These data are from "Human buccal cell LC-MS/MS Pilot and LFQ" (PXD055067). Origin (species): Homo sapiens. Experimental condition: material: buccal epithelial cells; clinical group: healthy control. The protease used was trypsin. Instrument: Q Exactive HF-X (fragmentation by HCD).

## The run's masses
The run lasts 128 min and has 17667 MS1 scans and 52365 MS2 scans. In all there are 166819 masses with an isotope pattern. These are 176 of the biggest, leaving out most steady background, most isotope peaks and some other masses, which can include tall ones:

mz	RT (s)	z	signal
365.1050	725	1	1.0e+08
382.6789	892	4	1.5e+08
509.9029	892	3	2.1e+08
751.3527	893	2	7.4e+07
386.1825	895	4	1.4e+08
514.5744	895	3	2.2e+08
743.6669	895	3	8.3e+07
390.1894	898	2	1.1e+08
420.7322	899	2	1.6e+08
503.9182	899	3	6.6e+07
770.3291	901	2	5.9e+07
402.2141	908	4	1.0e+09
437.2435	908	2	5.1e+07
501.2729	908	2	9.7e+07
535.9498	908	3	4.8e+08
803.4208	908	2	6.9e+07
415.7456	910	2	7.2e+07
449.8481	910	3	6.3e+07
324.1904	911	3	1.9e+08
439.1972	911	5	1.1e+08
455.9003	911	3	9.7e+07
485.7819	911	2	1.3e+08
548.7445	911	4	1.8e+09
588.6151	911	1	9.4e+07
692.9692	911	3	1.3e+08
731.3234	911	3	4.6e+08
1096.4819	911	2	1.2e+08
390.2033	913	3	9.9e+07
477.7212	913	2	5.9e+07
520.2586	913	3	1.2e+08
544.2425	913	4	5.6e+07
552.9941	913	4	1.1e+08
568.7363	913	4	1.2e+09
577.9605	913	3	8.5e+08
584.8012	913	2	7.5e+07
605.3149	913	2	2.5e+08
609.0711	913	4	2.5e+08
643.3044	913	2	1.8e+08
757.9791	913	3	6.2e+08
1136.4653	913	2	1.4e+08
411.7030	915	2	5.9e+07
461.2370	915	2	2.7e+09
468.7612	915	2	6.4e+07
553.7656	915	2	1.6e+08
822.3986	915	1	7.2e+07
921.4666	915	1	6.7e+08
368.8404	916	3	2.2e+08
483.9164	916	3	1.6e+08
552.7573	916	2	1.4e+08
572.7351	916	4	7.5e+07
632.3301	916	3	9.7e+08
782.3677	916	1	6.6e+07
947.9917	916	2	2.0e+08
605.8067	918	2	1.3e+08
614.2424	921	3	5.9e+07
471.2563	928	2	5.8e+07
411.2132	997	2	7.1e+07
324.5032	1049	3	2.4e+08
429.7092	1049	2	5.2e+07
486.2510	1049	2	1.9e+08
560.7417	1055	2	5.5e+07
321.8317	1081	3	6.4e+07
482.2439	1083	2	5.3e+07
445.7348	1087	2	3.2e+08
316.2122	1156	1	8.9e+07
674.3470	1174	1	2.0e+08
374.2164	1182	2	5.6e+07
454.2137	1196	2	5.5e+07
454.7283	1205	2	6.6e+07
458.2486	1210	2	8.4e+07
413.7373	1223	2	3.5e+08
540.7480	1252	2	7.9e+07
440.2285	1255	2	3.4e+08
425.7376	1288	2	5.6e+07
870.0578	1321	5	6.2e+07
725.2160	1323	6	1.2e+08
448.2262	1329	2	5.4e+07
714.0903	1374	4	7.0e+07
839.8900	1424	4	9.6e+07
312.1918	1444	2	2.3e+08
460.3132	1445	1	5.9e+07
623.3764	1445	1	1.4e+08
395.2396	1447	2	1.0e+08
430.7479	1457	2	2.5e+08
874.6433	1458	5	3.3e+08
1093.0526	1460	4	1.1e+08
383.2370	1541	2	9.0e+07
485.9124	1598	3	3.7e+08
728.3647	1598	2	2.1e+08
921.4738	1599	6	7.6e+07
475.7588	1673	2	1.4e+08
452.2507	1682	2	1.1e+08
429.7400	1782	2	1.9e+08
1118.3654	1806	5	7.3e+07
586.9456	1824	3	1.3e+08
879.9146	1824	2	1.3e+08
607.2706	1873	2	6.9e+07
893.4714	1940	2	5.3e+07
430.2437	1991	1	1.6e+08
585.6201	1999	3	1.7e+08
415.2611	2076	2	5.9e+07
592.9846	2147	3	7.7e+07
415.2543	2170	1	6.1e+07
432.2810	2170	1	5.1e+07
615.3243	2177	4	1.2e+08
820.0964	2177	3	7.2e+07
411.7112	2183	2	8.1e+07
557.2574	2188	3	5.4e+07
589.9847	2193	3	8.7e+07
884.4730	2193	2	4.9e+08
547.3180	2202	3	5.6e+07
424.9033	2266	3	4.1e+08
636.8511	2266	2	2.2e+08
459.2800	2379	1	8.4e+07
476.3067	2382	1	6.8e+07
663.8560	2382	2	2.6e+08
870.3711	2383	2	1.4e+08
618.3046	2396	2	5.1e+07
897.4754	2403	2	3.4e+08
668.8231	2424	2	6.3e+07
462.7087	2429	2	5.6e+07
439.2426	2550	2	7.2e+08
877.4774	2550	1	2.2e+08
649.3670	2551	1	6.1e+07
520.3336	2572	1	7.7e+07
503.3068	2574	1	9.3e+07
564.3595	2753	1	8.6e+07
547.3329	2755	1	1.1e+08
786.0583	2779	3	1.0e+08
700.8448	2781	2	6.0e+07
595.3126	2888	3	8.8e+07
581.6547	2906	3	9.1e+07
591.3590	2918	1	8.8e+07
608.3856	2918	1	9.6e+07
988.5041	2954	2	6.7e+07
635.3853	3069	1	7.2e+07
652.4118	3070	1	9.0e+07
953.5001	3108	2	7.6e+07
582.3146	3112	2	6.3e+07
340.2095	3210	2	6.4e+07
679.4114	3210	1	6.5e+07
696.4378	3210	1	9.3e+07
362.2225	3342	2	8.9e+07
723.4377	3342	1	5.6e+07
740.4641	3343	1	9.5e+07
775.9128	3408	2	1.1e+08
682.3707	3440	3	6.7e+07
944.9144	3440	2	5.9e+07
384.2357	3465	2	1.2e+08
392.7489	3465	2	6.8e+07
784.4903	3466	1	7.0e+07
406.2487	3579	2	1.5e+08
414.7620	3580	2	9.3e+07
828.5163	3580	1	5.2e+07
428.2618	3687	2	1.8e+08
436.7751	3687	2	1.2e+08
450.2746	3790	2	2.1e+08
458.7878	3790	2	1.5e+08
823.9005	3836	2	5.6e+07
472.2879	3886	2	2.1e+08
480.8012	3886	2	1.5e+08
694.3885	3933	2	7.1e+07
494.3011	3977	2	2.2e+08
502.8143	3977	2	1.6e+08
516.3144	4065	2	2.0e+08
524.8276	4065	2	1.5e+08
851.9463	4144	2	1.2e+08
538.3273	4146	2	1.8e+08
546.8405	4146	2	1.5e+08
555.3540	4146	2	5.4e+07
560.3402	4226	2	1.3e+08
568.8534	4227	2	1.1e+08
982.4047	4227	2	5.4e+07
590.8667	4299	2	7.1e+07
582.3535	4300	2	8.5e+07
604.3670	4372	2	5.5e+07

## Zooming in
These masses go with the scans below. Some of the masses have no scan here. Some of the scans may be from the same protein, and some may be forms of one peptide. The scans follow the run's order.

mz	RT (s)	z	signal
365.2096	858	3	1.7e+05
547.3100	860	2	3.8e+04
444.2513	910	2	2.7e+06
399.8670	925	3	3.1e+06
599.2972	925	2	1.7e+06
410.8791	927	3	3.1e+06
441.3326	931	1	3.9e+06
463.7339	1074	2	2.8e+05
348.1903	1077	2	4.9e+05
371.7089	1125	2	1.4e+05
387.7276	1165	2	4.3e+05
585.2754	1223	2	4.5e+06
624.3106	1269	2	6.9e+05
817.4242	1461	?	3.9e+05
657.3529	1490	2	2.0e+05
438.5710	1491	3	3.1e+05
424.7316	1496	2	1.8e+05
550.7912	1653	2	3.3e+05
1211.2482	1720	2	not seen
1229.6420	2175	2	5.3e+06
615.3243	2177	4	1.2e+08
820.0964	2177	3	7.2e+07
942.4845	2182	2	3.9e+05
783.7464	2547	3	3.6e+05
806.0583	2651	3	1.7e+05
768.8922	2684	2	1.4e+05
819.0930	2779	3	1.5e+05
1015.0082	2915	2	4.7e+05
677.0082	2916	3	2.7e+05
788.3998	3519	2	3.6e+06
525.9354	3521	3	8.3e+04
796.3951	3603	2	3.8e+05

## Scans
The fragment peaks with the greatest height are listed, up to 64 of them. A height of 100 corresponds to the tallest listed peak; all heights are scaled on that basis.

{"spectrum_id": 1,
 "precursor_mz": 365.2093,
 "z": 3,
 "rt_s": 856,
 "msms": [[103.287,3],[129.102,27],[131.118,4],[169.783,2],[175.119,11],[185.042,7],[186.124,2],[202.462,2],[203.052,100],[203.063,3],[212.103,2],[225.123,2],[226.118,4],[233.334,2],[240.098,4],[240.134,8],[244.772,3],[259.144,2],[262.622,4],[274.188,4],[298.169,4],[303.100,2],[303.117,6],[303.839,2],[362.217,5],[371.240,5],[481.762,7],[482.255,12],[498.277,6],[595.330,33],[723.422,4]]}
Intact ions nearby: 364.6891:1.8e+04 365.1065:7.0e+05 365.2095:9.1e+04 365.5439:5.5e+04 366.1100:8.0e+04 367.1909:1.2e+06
Fragment ions:
y1 175.119
y2 274.188
y4 498.277
y5 595.330
y5 2+ 298.169
y6 723.422
y6 2+ 362.217
y8-H2O 2+ 481.762
b2-NH3 225.123
Ranked matches:
1. LQEKPSHVR, very high, 99%
Source protein: Serine protease inhibitor Kazal-type 5 (SPINK5, Q9NQ38)

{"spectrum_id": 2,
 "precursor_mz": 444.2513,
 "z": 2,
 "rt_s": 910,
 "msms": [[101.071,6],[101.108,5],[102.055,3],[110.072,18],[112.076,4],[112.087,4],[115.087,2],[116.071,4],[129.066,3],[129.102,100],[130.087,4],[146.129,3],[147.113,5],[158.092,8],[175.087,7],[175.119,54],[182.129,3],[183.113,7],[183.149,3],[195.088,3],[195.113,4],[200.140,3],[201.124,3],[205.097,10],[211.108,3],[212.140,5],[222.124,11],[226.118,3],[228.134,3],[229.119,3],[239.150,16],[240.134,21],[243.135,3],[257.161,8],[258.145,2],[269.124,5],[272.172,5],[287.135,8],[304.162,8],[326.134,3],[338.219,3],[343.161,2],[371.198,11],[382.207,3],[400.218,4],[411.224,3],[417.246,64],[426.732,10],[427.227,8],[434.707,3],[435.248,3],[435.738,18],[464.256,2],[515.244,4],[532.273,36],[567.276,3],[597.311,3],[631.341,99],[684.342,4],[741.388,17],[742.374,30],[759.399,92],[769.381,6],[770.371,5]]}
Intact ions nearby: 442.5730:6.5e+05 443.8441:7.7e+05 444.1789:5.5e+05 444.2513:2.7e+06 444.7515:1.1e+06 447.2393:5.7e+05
Fragment ions:
y1 175.119
y2 304.162
y3 417.246
y4 532.273
y5 631.341
y6 759.399
b2 257.161
y1-NH3 158.092
y2-NH3 287.135
y3-NH3 400.218
y4-NH3 515.244
y6-H2O 741.388
y6-NH3 742.374
y6-H2O 2+ 371.198
b2-H2O 239.150
b2-NH3 240.134
b3-H2O 338.219
a1 101.108
precursor-H2O 2+ 435.248
precursor-NH3 2+ 435.738
int. QV-CO 200.140
int. DL-CO 201.124
int. QV 228.134
int. DL 229.119
int. LE 243.135
int. QVD 343.161
immonium Q 101.071
immonium E 102.055
immonium R-NH3 112.087
Ranked matches:
1. KQVDLER, very high, 99%
Source protein: Periplakin (PPL, O60437)

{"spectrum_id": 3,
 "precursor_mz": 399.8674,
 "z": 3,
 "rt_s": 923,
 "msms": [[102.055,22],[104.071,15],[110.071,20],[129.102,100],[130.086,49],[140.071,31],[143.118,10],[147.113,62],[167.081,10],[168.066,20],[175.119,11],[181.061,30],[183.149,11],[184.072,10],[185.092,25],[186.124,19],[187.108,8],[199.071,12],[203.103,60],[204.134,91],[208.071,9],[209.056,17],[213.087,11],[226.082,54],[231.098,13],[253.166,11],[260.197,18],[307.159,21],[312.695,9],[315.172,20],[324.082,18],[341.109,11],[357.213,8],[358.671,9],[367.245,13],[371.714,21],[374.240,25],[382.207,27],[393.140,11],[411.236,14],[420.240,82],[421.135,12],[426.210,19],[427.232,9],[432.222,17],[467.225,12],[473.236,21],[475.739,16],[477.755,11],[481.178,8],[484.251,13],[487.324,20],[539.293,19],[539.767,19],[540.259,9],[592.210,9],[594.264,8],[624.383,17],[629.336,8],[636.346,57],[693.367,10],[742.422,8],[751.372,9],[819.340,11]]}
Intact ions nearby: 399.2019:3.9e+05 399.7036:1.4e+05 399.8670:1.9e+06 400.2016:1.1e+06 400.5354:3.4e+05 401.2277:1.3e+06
Fragment ions:
y1 147.113
y2 204.134
y5 473.236
y6 629.336
y6 2+ 315.172
y7 742.422
y7 2+ 371.714
y8 2+ 420.240
y9 2+ 477.755
y1-H2O 129.102
y1-NH3 130.086
y2-H2O 186.124
y2-NH3 187.108
y8-H2O 2+ 411.236
b2-H2O 226.082
b3-H2O 341.109
a1 102.055
int. PIR 367.245
int. RGPD 426.210
int. PIRGPD 636.346
Ranked matches:
1. ENDPIRGPDGK, very high, 99%
Source protein: Serine protease inhibitor Kazal-type 5 (SPINK5, Q9NQ38)

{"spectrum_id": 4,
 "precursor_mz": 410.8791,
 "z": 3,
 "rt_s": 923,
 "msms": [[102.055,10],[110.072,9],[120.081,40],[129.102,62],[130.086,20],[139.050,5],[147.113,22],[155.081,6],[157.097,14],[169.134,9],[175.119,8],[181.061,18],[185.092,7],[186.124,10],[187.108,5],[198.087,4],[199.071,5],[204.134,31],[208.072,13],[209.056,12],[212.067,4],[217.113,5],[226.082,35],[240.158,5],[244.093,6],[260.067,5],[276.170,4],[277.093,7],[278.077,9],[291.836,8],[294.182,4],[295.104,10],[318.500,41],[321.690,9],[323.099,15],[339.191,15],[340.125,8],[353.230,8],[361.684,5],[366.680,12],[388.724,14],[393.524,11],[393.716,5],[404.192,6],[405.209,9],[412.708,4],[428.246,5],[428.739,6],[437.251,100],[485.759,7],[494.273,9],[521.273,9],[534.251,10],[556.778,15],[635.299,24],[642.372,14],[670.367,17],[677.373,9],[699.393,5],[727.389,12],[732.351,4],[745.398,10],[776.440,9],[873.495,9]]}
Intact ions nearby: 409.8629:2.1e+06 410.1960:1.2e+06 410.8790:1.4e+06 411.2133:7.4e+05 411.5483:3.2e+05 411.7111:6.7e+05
Fragment ions:
y1 147.113
y2 204.134
y5 521.273
y6 677.373
y6 2+ 339.191
y7 776.440
y7 2+ 388.724
y8 873.495
y8 2+ 437.251
y8 3+ 291.836
y9 2+ 494.273
b2 244.093
y1-H2O 129.102
y1-NH3 130.086
y2-H2O 186.124
y2-NH3 187.108
y8-NH3 2+ 428.739
y9-NH3 2+ 485.759
b2-H2O 226.082
b3-H2O 340.125
b10-NH3 2+ 534.251
a1 102.055
int. GP 155.081
int. PVR 353.230
int. PVRGPY 670.367
Ranked matches:
1. ENNPVRGPYGK, very high, 99%
Source protein: Serine protease inhibitor Kazal-type 5 (SPINK5, Q9NQ38)

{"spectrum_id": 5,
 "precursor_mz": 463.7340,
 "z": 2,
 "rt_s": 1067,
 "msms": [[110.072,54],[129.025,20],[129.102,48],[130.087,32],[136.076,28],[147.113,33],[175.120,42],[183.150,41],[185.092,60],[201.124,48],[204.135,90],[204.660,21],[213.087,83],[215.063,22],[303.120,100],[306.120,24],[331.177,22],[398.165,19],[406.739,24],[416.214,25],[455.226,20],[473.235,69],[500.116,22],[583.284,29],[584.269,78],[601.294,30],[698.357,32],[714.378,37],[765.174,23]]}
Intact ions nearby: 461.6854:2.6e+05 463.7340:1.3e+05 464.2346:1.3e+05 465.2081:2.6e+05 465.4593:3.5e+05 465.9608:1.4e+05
Fragment ions:
y1 147.113
y2 204.135
y4 416.214
y5 473.235
y6 601.294
y7 714.378
b2 213.087
y1-H2O 129.102
y1-NH3 130.087
y6-H2O 583.284
y6-NH3 584.269
a2 185.092
int. QGPD 398.165
Ranked matches:
1. DPIQGPDGK, very high, 99%
Source protein: Serine protease inhibitor Kazal-type 5 (SPINK5, Q9NQ38)

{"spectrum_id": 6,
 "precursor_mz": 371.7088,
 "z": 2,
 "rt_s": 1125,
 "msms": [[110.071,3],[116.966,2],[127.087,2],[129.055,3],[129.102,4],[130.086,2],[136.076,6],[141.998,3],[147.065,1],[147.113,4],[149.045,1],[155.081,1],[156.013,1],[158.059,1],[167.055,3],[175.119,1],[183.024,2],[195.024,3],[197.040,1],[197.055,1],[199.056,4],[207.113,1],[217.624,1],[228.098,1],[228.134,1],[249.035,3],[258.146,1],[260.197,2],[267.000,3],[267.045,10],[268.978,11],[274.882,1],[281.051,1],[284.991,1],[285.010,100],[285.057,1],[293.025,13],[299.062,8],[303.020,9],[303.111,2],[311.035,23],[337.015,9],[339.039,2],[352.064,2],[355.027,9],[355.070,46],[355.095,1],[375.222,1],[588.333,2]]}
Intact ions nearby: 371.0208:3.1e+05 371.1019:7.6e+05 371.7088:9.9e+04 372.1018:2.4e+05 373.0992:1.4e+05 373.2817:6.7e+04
Fragment ions:
y1 147.113
y2 260.197
y3 375.222
y5 588.333
b2 155.081
y1-H2O 129.102
y1-NH3 130.086
a2 127.087
Ranked matches:
1. GPNVDLK, high, 90%
Source protein: Protein AHNAK2 (AHNAK2, Q8IVF2)

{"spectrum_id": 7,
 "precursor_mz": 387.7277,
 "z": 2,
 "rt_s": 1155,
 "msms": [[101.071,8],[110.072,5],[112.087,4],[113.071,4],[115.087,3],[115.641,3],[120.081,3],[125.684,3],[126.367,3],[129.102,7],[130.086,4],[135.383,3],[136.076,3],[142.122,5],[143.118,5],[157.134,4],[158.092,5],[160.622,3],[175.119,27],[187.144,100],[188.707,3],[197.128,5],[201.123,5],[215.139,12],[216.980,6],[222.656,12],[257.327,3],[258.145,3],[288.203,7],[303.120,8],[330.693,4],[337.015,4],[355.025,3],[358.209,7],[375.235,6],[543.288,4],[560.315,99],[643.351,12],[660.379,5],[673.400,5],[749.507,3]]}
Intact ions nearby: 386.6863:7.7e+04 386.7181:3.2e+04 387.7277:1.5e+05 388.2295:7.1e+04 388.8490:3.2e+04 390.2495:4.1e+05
Fragment ions:
y1 175.119
y2 288.203
y3 375.235
y5 560.315
y6 673.400
b2 215.139
y1-NH3 158.092
y3-NH3 358.209
y5-NH3 543.288
b2-H2O 197.128
a2 187.144
int. SL 201.123
immonium Q 101.071
immonium R-NH3 112.087
Ranked matches:
1. TLGQSLR, very high, 98%
Source protein: Transmembrane protease serine 11E (TMPRSS11E, Q9UL52) (or a close relative)

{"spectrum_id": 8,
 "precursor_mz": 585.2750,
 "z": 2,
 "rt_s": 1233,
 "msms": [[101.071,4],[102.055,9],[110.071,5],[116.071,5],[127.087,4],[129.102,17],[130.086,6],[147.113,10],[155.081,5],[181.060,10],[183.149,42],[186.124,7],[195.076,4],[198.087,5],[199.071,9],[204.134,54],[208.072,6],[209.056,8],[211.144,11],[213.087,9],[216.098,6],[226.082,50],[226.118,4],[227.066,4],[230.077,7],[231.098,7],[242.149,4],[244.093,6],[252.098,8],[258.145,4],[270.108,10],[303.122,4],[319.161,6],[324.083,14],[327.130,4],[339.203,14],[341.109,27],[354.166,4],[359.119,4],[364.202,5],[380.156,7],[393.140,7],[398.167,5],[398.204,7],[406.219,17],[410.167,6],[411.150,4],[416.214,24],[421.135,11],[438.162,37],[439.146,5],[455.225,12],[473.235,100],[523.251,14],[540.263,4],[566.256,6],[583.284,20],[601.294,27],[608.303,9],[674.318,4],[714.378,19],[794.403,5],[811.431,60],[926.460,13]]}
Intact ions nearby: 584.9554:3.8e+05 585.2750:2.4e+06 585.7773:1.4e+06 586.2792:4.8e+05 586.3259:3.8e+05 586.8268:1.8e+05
Relative to scan 5, this peptide measures about 243.08 Da heavier. The peaks in common include scan 5's y1, y2, y4, y5, y6 and y7.
Fragment ions:
y1 147.113
y2 204.134
y3 319.161
y4 416.214
y5 473.235
y6 601.294
y7 714.378
y8 811.431
y8 2+ 406.219
y9 926.460
b2 244.093
b3 359.119
y1-H2O 129.102
y1-NH3 130.086
y2-H2O 186.124
y4-H2O 398.204
y5-H2O 455.225
y6-H2O 583.284
y8-NH3 794.403
b2-H2O 226.082
b2-NH3 227.066
b3-H2O 341.109
b4-H2O 438.162
b4-NH3 439.146
a1 102.055
a2 216.098
int. GP-CO 127.087
int. GP 155.081
int. PI-CO 183.149
int. PI 211.144
int. DP 213.087
int. ND 230.077
int. IQ 242.149
int. GPD 270.108
int. NDP 327.130
int. PIQ 339.203
int. QGPD 398.167
int. PIQGPD 608.303
immonium Q 101.071
Ranked matches:
1. ENDPIQGPDGK, very high, 99%
Source protein: Serine protease inhibitor Kazal-type 5 (SPINK5, Q9NQ38)

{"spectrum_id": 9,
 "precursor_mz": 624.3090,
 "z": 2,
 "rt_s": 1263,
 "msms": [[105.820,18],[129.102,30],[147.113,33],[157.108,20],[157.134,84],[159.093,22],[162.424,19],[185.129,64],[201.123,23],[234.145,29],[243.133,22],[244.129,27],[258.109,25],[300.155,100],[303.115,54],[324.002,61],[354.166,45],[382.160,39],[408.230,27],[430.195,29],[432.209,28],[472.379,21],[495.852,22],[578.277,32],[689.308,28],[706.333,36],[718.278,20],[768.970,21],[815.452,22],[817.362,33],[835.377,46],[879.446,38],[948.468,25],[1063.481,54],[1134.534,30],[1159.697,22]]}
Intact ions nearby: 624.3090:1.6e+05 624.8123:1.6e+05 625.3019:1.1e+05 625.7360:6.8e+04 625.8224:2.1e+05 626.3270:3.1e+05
Fragment ions:
y1 147.113
y2 234.145
y5 578.277
y6 706.333
y7 835.377
y8 948.468
y9 1063.481
y10 1134.534
b2 185.129
b3 300.155
y1-H2O 129.102
y4-NH3 432.209
y6-NH3 689.308
y7-H2O 817.362
a2 157.134
int. LE 243.133
int. EQ 258.109
Ranked matches:
1. LADLEQEQSSK, very high, 99%
Source protein: Specifically androgen-regulated gene protein (SARG, Q9BW04)

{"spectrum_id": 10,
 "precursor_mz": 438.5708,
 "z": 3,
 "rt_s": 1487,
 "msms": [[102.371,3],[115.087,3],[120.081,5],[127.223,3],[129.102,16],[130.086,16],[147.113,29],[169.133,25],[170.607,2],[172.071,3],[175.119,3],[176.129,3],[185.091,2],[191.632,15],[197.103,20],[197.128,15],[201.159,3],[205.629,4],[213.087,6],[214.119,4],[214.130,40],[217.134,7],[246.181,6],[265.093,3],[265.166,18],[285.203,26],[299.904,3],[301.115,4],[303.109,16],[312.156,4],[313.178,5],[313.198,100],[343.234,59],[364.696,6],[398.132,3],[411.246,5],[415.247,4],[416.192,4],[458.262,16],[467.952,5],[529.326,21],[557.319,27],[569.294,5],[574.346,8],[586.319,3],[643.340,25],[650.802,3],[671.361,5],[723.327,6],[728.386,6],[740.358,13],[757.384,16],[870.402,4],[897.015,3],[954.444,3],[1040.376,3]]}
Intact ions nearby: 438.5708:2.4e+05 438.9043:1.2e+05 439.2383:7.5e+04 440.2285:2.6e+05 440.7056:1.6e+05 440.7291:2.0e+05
Fragment ions:
y1 147.113
y2 246.181
y3 343.234
y4 458.262
y5 586.319
y6 643.340
y7 757.384
b2 214.130
b3 313.198
b4 2+ 205.629
b5 557.319
b6 671.361
b7 728.386
b7 2+ 364.696
y1-H2O 129.102
y1-NH3 130.086
y5-NH3 569.294
y7-NH3 740.358
b2-NH3 197.103
b9-NH3 954.444
a3 285.203
a5 529.326
int. VP-CO 169.133
int. NG 172.071
int. DP-CO 185.091
int. VP 197.128
int. DP 213.087
int. GQD 301.115
int. DPV 312.156
int. PFNG 416.192
immonium F 120.081
Ranked matches:
1. GRVPFNGQDPVK, very high, 99%
Source protein: Elafin (PI3, P19957)

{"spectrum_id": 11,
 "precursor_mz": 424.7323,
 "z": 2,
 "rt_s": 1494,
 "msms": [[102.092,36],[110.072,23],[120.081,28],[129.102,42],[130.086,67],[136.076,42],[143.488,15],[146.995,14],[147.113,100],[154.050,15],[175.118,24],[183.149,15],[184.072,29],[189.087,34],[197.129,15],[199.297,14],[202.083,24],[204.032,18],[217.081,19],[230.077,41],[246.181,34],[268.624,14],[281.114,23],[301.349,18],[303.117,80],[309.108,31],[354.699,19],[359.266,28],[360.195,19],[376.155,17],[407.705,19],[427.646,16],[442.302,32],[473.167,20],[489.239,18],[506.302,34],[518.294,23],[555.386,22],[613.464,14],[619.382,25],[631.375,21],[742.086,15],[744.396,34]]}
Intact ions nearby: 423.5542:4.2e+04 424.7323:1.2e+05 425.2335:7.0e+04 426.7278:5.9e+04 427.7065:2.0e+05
Fragment ions:
y1 147.113
y2 246.181
y3 359.266
y4 506.302
y5 619.382
b2 230.077
y1-H2O 129.102
y1-NH3 130.086
y4-CH4SO 442.302
y5-CH4SO 555.386
b4-NH3 473.167
a2 202.083
int. M(+15.99)LV 360.195
int. DIM(+15.99) 376.155
int. DIM(+15.99)L 489.239
Ranked matches:
1. NDIM(+15.99)LVK, moderate, 65%
2. NDLM(+15.99)LVK, very low, 30%
The I/L forms fit the peaks equally well.
Source protein: Kallikrein-11 (KLK11, Q9UBX7) (or a close relative)

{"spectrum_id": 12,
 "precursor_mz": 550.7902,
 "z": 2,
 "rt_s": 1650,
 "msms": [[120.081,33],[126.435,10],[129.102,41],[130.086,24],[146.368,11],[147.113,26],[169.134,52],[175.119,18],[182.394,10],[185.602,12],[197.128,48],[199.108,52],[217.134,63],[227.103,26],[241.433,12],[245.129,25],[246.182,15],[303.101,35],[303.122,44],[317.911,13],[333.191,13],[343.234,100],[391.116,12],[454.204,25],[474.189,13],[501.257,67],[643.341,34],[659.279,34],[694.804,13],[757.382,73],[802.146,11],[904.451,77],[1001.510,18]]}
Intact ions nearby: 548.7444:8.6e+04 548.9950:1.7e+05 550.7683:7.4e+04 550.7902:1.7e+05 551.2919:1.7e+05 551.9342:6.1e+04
Compared with scan 10, the neutral mass is about 213.12 Da lighter. Recurring here: that scan's y1, y2, y3, y6 and y7.
Fragment ions:
y1 147.113
y2 246.182
y3 343.234
y6 643.341
y7 757.382
y8 904.451
y9 1001.510
y9 2+ 501.257
b2 197.128
y1-H2O 129.102
y1-NH3 130.086
a2 169.134
int. PF-CO 217.134
int. PF 245.129
int. PFNGQD 659.279
immonium F 120.081
Ranked matches:
1. VPFNGQDPVK, very high, 99%
Source protein: Elafin (PI3, P19957)

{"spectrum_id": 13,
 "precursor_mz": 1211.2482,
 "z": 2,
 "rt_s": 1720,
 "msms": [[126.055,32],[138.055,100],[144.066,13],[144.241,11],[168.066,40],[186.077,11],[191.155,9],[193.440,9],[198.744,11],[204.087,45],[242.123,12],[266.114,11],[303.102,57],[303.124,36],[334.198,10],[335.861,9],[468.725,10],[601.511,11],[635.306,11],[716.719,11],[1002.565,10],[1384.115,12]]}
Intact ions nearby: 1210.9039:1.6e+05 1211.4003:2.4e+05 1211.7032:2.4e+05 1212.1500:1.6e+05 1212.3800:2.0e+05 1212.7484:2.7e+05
Fragment ions: none
Ranked matches: unknown

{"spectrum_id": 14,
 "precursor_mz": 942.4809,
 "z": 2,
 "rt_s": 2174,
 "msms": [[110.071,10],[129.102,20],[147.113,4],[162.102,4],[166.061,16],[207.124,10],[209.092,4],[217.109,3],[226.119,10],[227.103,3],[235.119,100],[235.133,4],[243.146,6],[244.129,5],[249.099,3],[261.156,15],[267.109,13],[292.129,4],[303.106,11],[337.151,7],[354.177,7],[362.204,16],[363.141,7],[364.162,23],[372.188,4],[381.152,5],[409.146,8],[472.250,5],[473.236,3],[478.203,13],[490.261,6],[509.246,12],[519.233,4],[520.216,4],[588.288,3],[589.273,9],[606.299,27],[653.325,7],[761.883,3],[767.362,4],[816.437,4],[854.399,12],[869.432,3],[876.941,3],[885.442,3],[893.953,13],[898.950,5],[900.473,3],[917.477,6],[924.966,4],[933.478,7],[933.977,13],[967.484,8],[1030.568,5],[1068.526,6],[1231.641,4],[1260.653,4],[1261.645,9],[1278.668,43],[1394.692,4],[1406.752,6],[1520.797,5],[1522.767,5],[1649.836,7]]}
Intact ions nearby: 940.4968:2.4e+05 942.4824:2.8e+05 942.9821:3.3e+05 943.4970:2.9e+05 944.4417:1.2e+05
Fragment ions:
y1 147.113
y2 261.156
y3 362.204
y4 490.261
y5 653.325
y6 767.362
y7 854.399
y8 967.484
y9 1068.526
y11 1278.668
y12 1406.752
y13 1520.797
y14 1649.836
y15 2+ 893.953
b2 235.119
b3 364.162
b4 478.203
b5 606.299
b7 816.437
b8 917.477
b9 1030.568
b11 1231.641
b12 1394.692
b13 1522.767
b13 2+ 761.883
b15 2+ 869.432
y1-H2O 129.102
y2-H2O 243.146
y2-NH3 244.129
y4-H2O 472.250
y4-NH3 473.236
y11-H2O 1260.653
y11-NH3 1261.645
y15-NH3 2+ 885.442
b2-H2O 217.109
b5-H2O 588.288
b5-NH3 589.273
a2 207.124
precursor-H2O 2+ 933.478
precursor-NH3 2+ 933.977
int. HE-H2O 249.099
int. HE 267.109
int. YQ 292.129
int. ENK-H2O 354.177
int. HEN-H2O 363.141
int. ENK 372.188
int. HEN 381.152
int. HENK 509.246
immonium H 110.071
Ranked matches:
1. PHENKPLTLSNYQTNK, very high, 99%
Source protein: Cystatin-B (CSTB, P04080)

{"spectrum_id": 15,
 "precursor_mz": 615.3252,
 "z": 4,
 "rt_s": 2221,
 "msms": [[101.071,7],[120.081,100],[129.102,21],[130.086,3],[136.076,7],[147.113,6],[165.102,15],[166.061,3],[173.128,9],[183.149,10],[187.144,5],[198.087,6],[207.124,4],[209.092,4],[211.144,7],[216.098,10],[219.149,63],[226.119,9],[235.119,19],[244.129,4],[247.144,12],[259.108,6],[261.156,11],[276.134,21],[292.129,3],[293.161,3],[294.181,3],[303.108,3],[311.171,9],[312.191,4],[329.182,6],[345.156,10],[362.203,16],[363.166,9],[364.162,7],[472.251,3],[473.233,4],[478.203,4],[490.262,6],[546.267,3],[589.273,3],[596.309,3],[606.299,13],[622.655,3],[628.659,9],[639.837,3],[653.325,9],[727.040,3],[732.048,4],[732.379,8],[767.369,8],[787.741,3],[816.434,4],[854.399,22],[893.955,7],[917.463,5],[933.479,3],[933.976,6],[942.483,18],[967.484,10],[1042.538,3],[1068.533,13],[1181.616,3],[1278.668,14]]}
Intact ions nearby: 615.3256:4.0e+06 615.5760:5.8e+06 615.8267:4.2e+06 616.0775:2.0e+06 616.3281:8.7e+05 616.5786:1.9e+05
Compared with scan 14, the neutral mass is about 574.32 Da heavier. Recurring here: that scan's y4, y5, y6, y7, y8, y9, y11 and y15 2+.
Fragment ions:
y1 147.113
y2 261.156
y3 362.203
y4 490.262
y5 653.325
y6 767.369
y7 854.399
y8 967.484
y9 1068.533
y10 1181.616
y11 1278.668
y11 2+ 639.837
y15 2+ 893.955
y15 3+ 596.309
y16 2+ 942.483
y16 3+ 628.659
y18 2+ 1042.538
b2 247.144
y1-H2O 129.102
y1-NH3 130.086
y2-NH3 244.129
y4-H2O 472.251
y4-NH3 473.233
y16-H2O 2+ 933.479
y16-NH3 2+ 933.976
a2 219.149
int. LP-CO 183.149
int. QS-H2O 198.087
int. PH-CO 207.124
int. LP 211.144
int. QS 216.098
int. PH 235.119
int. FQ 276.134
int. YQ 292.129
int. PLT-H2O 294.181
int. QSL-H2O 311.171
int. PLT 312.191
int. QSL 329.182
int. FQS-H2O 345.156
int. FQS 363.166
int. PHE 364.162
int. PHEN 478.203
int. PHENK 606.299
immonium Q 101.071
immonium F 120.081
immonium Y 136.076
Ranked matches:
1. VFQSLPHENKPLTLSNYQTNK, very high, 99%
Source protein: Cystatin-B (CSTB, P04080)

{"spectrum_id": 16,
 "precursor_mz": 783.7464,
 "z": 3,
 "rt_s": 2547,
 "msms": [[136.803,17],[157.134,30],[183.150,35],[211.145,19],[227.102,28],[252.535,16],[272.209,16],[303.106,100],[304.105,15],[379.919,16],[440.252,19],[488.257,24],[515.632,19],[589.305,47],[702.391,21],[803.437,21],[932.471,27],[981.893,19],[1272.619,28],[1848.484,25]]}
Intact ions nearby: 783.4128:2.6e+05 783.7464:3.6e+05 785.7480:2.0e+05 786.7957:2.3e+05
Fragment ions:
y4 488.257
y5 589.305
y6 702.391
y7 803.437
y8 932.471
y12 1272.619
a2 157.134
Ranked matches:
1. ALPITQ(+0.98)PTPRGGPEETITQQGR with an M+1 precursor, moderate, 80%
2. ALPITQPTPRGGPEETITQQGR with an M+2 precursor, very low, 10%
The 1 Da shift has two readings: isotope or deamidation.
Source protein: Specifically androgen-regulated gene protein (SARG, Q9BW04)

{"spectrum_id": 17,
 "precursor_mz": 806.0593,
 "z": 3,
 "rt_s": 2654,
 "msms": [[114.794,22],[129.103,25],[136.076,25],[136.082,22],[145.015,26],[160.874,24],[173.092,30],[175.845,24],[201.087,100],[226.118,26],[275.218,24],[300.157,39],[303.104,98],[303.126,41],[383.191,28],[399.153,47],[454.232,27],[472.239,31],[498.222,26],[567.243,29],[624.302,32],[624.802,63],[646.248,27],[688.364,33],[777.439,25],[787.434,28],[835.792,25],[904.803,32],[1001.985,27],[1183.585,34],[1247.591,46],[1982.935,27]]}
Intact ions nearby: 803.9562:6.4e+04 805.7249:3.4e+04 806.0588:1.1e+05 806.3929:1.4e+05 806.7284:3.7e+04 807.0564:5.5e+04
Fragment ions:
y6 688.364
y7 787.434
y11 1247.591
y11 2+ 624.302
b2 201.087
b3 300.157
b5 472.239
y1-H2O 129.103
b4-H2O 383.191
b5-H2O 454.232
a2 173.092
int. PDGE 399.153
int. PDGEV 498.222
Ranked matches:
1. AEVTAPDGEVSLPSM(+15.99)EVDVQAQK, high, 90%
Source protein: Protein AHNAK2 (AHNAK2, Q8IVF2)

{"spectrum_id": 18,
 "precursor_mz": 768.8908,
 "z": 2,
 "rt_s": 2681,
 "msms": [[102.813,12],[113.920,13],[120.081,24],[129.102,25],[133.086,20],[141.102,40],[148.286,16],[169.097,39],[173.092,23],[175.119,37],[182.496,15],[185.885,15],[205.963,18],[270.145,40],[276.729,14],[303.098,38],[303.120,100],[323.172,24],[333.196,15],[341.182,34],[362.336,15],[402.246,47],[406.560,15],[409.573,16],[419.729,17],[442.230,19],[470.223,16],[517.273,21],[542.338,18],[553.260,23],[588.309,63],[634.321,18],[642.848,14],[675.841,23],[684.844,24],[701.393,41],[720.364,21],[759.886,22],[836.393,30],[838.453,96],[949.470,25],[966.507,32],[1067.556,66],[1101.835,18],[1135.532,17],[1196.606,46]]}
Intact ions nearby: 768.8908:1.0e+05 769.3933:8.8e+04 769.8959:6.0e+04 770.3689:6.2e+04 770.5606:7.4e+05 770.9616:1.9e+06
Fragment ions:
y1 175.119
y3 402.246
y4 517.273
y5 588.309
y6 701.393
y7 838.453
y7 2+ 419.729
y8 966.507
y9 1067.556
y10 1196.606
y11 2+ 634.321
y12 2+ 684.844
y13 2+ 720.364
b2 169.097
b3 270.145
b4 341.182
b5 470.223
b8 836.393
b9 949.470
b11 1135.532
y12-H2O 2+ 675.841
b4-H2O 323.172
b6-H2O 553.260
a2 141.102
a5 442.230
precursor-H2O 2+ 759.886
int. AT 173.092
Ranked matches:
1. PATAETQHIADQVR, very high, 99%
Source protein: Cystatin-B (CSTB, P04080)

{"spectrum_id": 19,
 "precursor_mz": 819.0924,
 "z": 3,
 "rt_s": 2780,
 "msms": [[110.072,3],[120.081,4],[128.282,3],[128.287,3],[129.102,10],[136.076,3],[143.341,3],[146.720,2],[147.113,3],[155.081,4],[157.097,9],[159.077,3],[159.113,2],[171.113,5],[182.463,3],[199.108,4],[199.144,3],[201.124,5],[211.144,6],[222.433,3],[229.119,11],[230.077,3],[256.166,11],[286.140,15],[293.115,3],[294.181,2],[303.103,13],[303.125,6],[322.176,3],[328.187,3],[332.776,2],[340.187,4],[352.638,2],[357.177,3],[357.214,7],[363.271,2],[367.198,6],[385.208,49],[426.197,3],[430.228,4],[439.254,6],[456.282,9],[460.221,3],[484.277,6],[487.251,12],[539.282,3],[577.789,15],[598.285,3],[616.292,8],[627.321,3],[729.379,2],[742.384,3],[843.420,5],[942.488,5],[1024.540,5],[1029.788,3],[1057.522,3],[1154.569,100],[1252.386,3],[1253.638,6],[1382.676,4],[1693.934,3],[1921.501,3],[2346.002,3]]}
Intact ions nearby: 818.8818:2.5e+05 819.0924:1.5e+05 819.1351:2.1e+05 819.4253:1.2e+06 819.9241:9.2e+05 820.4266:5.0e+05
Fragment ions: none
Ranked matches: not identified

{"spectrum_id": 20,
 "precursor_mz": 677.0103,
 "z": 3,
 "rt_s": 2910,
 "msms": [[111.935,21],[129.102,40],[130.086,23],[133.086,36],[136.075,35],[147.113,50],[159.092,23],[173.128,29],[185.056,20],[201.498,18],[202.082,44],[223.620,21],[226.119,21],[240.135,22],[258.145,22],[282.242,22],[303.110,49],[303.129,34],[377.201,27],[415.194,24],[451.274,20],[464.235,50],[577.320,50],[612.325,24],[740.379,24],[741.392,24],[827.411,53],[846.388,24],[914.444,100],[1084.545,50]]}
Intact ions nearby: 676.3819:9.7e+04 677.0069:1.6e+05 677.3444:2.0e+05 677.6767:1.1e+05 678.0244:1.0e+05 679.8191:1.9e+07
Fragment ions:
y1 147.113
y3 377.201
y4 464.235
y5 577.320
y6 740.379
y7 827.411
y8 914.444
y10 1084.545
b2 202.082
b3 303.129
y1-H2O 129.102
y1-NH3 130.086
y2-H2O 258.145
y4-H2O 2+ 223.620
b2-NH3 185.056
immonium Y 136.075
Ranked matches:
1. SNTLERSGVGLSSYLSTEK with an M+1 precursor, high, 85%
Source protein: Specifically androgen-regulated gene protein (SARG, Q9BW04)

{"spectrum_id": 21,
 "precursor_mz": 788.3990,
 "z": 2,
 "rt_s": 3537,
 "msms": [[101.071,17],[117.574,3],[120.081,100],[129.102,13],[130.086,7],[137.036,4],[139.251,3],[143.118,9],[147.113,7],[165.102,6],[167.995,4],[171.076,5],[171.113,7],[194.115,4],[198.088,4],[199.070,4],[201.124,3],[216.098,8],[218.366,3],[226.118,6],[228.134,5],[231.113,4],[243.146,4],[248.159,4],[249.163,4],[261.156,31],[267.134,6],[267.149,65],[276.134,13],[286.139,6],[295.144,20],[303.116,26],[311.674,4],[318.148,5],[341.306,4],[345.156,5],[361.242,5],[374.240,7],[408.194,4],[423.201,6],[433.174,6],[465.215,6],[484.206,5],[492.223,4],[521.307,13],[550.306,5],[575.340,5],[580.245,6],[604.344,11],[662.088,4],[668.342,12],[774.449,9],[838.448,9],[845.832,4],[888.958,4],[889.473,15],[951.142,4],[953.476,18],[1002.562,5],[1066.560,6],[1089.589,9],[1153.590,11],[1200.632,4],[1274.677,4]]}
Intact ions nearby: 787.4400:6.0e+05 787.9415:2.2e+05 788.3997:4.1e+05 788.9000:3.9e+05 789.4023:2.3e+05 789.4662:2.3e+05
Fragment ions:
y1 147.113
y2 261.156
y3 374.240
y4 521.307
y5 668.342
y7 838.448
y8 953.476
y9 1066.560
y10 1153.590
b2 295.144
b3 423.201
y1-H2O 129.102
y1-NH3 130.086
y2-H2O 243.146
y5-CH4SO 604.344
y7-CH4SO 774.449
y8-CH4SO 889.473
y9-CH4SO 1002.562
y10-CH4SO 1089.589
b4-H2O 492.223
a2 267.149
int. GI-CO 143.118
int. GI 171.113
int. QS-H2O 198.088
int. SL 201.124
int. QS 216.098
int. IN 228.134
int. FQ 276.134
int. LDG 286.139
int. GIM(+15.99) 318.148
int. IM(+15.99)F 408.194
int. DGIM(+15.99) 433.174
int. GIM(+15.99)F 465.215
immonium Q 101.071
immonium F 120.081
Ranked matches:
1. FFQSLDGIM(+15.99)FINK, very high, 99%
Source protein: Serine protease inhibitor Kazal-type 5 (SPINK5, Q9NQ38)

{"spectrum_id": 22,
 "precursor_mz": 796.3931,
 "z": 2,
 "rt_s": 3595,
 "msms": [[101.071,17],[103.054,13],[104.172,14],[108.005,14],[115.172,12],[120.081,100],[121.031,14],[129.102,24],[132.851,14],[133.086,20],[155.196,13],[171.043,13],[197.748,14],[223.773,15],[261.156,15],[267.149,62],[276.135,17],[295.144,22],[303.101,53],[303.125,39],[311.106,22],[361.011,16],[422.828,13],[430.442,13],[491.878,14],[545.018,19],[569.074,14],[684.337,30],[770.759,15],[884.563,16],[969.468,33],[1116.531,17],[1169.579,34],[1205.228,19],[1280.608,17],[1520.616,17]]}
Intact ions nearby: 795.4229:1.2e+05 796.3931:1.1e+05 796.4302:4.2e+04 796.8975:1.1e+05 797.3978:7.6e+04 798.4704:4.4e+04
Fragment ions:
y2 261.156
y5 684.337
y8 969.468
y10 1169.579
b2 295.144
y1-H2O 129.102
y11-NH3 1280.608
a2 267.149
immonium Q 101.071
immonium F 120.081
Ranked matches:
1. FFQSLDGIM(+31.99)FINK, low, 40%
Source protein: Serine protease inhibitor Kazal-type 5 (SPINK5, Q9NQ38), if the peptide is right

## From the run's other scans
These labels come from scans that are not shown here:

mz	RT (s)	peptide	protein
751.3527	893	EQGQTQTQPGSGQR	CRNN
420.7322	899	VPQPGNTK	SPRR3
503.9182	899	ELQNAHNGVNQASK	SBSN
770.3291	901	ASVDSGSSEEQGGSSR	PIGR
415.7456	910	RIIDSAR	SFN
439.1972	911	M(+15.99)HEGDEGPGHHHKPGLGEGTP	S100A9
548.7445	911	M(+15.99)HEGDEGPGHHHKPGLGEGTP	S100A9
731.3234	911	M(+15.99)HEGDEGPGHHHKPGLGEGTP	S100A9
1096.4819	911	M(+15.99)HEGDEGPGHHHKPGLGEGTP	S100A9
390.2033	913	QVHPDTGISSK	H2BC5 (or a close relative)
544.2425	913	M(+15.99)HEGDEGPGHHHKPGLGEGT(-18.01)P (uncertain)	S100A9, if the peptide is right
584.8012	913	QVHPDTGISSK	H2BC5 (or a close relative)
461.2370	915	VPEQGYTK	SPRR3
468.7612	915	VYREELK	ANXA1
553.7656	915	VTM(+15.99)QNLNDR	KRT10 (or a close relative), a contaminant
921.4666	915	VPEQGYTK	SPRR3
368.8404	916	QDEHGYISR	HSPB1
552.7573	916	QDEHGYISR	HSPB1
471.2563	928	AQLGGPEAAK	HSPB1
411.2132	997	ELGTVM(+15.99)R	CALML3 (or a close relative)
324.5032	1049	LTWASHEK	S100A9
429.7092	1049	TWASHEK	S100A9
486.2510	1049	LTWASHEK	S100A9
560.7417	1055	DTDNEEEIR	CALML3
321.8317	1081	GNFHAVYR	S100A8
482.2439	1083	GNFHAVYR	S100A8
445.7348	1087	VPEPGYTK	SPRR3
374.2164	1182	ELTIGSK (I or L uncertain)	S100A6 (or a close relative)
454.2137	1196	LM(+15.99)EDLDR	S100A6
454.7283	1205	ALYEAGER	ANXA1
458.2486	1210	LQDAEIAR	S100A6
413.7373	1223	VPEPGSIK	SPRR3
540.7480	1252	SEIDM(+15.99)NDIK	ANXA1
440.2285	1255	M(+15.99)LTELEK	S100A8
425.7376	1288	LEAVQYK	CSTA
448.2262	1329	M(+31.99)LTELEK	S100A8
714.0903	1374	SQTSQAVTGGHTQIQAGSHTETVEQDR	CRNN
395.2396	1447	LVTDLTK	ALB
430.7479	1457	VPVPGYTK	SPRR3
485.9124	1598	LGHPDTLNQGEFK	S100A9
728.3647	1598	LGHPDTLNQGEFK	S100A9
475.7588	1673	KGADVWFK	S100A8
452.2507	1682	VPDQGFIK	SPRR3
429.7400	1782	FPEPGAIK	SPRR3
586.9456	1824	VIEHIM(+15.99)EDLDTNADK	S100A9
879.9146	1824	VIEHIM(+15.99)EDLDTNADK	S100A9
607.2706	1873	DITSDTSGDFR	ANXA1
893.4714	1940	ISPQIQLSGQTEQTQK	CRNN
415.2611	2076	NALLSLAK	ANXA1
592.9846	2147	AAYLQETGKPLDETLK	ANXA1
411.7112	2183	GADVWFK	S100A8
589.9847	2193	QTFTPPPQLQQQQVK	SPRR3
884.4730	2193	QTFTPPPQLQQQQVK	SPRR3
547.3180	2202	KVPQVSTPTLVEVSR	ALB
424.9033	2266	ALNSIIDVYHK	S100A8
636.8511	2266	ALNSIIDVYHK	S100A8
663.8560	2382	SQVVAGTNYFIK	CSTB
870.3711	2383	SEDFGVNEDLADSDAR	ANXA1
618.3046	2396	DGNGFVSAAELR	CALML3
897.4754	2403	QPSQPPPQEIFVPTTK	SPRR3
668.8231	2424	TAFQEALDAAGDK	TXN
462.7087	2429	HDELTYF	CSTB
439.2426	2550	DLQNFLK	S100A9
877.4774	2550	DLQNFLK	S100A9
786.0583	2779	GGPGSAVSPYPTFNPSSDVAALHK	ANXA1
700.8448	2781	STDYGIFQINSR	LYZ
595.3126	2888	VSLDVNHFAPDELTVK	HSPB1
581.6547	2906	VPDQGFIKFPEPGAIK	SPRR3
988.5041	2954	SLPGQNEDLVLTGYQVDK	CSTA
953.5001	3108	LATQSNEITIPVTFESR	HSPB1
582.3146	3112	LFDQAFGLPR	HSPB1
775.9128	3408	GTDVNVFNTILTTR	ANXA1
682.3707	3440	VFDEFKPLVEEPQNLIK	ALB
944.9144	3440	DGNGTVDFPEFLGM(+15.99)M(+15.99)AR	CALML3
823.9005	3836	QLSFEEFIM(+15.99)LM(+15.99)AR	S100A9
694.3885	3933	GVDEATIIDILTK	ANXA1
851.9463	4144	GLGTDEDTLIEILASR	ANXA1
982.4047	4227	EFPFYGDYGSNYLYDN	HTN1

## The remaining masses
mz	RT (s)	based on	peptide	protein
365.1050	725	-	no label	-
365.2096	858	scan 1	LQEKPSHVR	SPINK5
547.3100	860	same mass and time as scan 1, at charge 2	LQEKPSHVR	SPINK5
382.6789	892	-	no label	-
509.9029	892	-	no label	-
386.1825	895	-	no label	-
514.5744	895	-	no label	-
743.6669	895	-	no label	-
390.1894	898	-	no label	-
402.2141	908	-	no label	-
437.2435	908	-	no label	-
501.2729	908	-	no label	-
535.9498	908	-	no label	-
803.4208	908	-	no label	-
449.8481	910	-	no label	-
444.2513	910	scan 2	KQVDLER	PPL
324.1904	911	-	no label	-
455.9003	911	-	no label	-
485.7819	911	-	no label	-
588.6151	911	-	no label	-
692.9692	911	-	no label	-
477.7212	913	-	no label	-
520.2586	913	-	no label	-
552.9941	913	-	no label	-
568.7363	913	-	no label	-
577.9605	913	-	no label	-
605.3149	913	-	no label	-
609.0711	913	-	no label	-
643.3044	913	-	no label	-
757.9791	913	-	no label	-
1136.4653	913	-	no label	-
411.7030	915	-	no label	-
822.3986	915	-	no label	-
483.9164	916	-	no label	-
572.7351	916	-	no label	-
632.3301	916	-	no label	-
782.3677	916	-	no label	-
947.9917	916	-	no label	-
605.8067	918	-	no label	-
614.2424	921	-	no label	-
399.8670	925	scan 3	ENDPIRGPDGK	SPINK5
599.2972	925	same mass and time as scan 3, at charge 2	ENDPIRGPDGK	SPINK5
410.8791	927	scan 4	ENNPVRGPYGK	SPINK5
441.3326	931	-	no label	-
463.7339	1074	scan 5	DPIQGPDGK	SPINK5
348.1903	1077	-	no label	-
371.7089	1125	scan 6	GPNVDLK	AHNAK2
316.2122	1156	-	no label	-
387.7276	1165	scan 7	TLGQSLR	TMPRSS11E (or a close relative)
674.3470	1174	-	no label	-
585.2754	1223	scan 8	ENDPIQGPDGK	SPINK5
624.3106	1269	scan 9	LADLEQEQSSK	SARG
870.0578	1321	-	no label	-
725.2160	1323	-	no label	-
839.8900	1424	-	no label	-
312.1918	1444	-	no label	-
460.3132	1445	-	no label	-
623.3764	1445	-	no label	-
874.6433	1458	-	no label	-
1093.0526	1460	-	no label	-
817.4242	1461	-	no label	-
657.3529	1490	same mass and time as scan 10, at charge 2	GRVPFNGQDPVK	PI3
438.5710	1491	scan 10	GRVPFNGQDPVK	PI3
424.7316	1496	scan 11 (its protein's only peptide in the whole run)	NDIM(+15.99)LVK (I or L uncertain)	KLK11 (or a close relative) (rests on one peptide)
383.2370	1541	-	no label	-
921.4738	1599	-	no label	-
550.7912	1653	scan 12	VPFNGQDPVK	PI3
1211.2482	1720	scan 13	no label	-
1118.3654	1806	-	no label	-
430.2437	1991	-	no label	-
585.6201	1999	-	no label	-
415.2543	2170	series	probably a PEG-type polymer or detergent, one of a series with steps of C2H4O	-
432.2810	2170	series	probably a PEG-type polymer or detergent, one of a series with steps of C2H4O	-
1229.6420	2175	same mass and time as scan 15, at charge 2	VFQSLPHENKPLTLSNYQTNK	CSTB
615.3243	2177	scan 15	VFQSLPHENKPLTLSNYQTNK	CSTB
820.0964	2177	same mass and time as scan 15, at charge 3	VFQSLPHENKPLTLSNYQTNK	CSTB
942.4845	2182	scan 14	PHENKPLTLSNYQTNK	CSTB
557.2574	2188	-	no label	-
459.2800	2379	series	probably a PEG-type polymer or detergent, one of a series with steps of C2H4O	-
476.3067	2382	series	probably a PEG-type polymer or detergent, one of a series with steps of C2H4O	-
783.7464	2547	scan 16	ALPITQ(+0.98)PTPRGGPEETITQQGR with an M+1 precursor (uncertain)	SARG
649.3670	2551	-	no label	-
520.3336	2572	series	probably a PEG-type polymer or detergent, one of a series with steps of C2H4O	-
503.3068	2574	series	probably a PEG-type polymer or detergent, one of a series with steps of C2H4O	-
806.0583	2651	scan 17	AEVTAPDGEVSLPSM(+15.99)EVDVQAQK	AHNAK2
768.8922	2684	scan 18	PATAETQHIADQVR	CSTB
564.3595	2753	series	probably a PEG-type polymer or detergent, one of a series with steps of C2H4O	-
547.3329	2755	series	probably a PEG-type polymer or detergent, one of a series with steps of C2H4O	-
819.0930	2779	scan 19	no label	-
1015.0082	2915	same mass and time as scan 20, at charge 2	SNTLERSGVGLSSYLSTEK with an M+1 precursor	SARG
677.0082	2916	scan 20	SNTLERSGVGLSSYLSTEK with an M+1 precursor	SARG
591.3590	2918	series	probably a PEG-type polymer or detergent, one of a series with steps of C2H4O	-
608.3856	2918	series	probably a PEG-type polymer or detergent, one of a series with steps of C2H4O	-
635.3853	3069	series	probably a PEG-type polymer or detergent, one of a series with steps of C2H4O	-
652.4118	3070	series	probably a PEG-type polymer or detergent, one of a series with steps of C2H4O	-
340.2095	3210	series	probably a PEG-type polymer or detergent, one of a series with steps of C2H4O	-
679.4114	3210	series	probably a PEG-type polymer or detergent, one of a series with steps of C2H4O	-
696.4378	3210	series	probably a PEG-type polymer or detergent, one of a series with steps of C2H4O	-
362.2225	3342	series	probably a PEG-type polymer or detergent, one of a series with steps of C2H4O	-
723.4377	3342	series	probably a PEG-type polymer or detergent, one of a series with steps of C2H4O	-
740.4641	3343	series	probably a PEG-type polymer or detergent, one of a series with steps of C2H4O	-
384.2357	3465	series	probably a PEG-type polymer or detergent, one of a series with steps of C2H4O	-
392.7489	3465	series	probably a PEG-type polymer or detergent, one of a series with steps of C2H4O	-
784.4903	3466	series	probably a PEG-type polymer or detergent, one of a series with steps of C2H4O	-
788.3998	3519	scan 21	FFQSLDGIM(+15.99)FINK	SPINK5
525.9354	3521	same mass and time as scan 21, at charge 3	FFQSLDGIM(+15.99)FINK	SPINK5
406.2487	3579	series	probably a PEG-type polymer or detergent, one of a series with steps of C2H4O	-
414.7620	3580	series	probably a PEG-type polymer or detergent, one of a series with steps of C2H4O	-
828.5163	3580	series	probably a PEG-type polymer or detergent, one of a series with steps of C2H4O	-
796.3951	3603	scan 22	FFQSLDGIM(+31.99)FINK (only a guess)	SPINK5, if the peptide is right
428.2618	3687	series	probably a PEG-type polymer or detergent, one of a series with steps of C2H4O	-
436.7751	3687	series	probably a PEG-type polymer or detergent, one of a series with steps of C2H4O	-
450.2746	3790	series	probably a PEG-type polymer or detergent, one of a series with steps of C2H4O	-
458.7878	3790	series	probably a PEG-type polymer or detergent, one of a series with steps of C2H4O	-
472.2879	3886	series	probably a PEG-type polymer or detergent, one of a series with steps of C2H4O	-
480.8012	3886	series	probably a PEG-type polymer or detergent, one of a series with steps of C2H4O	-
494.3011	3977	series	probably a PEG-type polymer or detergent, one of a series with steps of C2H4O	-
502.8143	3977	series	probably a PEG-type polymer or detergent, one of a series with steps of C2H4O	-
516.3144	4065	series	probably a PEG-type polymer or detergent, one of a series with steps of C2H4O	-
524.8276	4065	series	probably a PEG-type polymer or detergent, one of a series with steps of C2H4O	-
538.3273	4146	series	probably a PEG-type polymer or detergent, one of a series with steps of C2H4O	-
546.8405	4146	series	probably a PEG-type polymer or detergent, one of a series with steps of C2H4O	-
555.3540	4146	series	probably a PEG-type polymer or detergent, one of a series with steps of C2H4O	-
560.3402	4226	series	probably a PEG-type polymer or detergent, one of a series with steps of C2H4O	-
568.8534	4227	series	probably a PEG-type polymer or detergent, one of a series with steps of C2H4O	-
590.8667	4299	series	probably a PEG-type polymer or detergent, one of a series with steps of C2H4O	-
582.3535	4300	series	probably a PEG-type polymer or detergent, one of a series with steps of C2H4O	-
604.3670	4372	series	probably a PEG-type polymer or detergent, one of a series with steps of C2H4O	-

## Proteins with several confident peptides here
- Scans 1, 3, 4, 5, 8 and 21: 6 peptides of Serine protease inhibitor Kazal-type 5 (SPINK5, Q9NQ38). These scans cover residues 50-62, 314-324, 384-394, 866-876 and 966-974 of its 1064 residues. Scan 22 may belong here too.
- Scans 6 and 17: 2 peptides of Protein AHNAK2 (AHNAK2, Q8IVF2). These scans cover residues 950-972 and 2755-2761 of its 5795 residues.
- Scans 9, 16 and 20: 3 peptides of Specifically androgen-regulated gene protein (SARG, Q9BW04). These scans cover residues 85-106, 481-499 and 547-557 of its 601 residues.
- Scans 10 and 12: 2 peptides of Elafin (PI3, P19957). These scans cover residues 37-48 of its 117 residues.
- Scans 14, 15 and 18: 3 peptides of Cystatin-B (CSTB, P04080). These scans cover residues 11-24 and 69-89 of its 98 residues.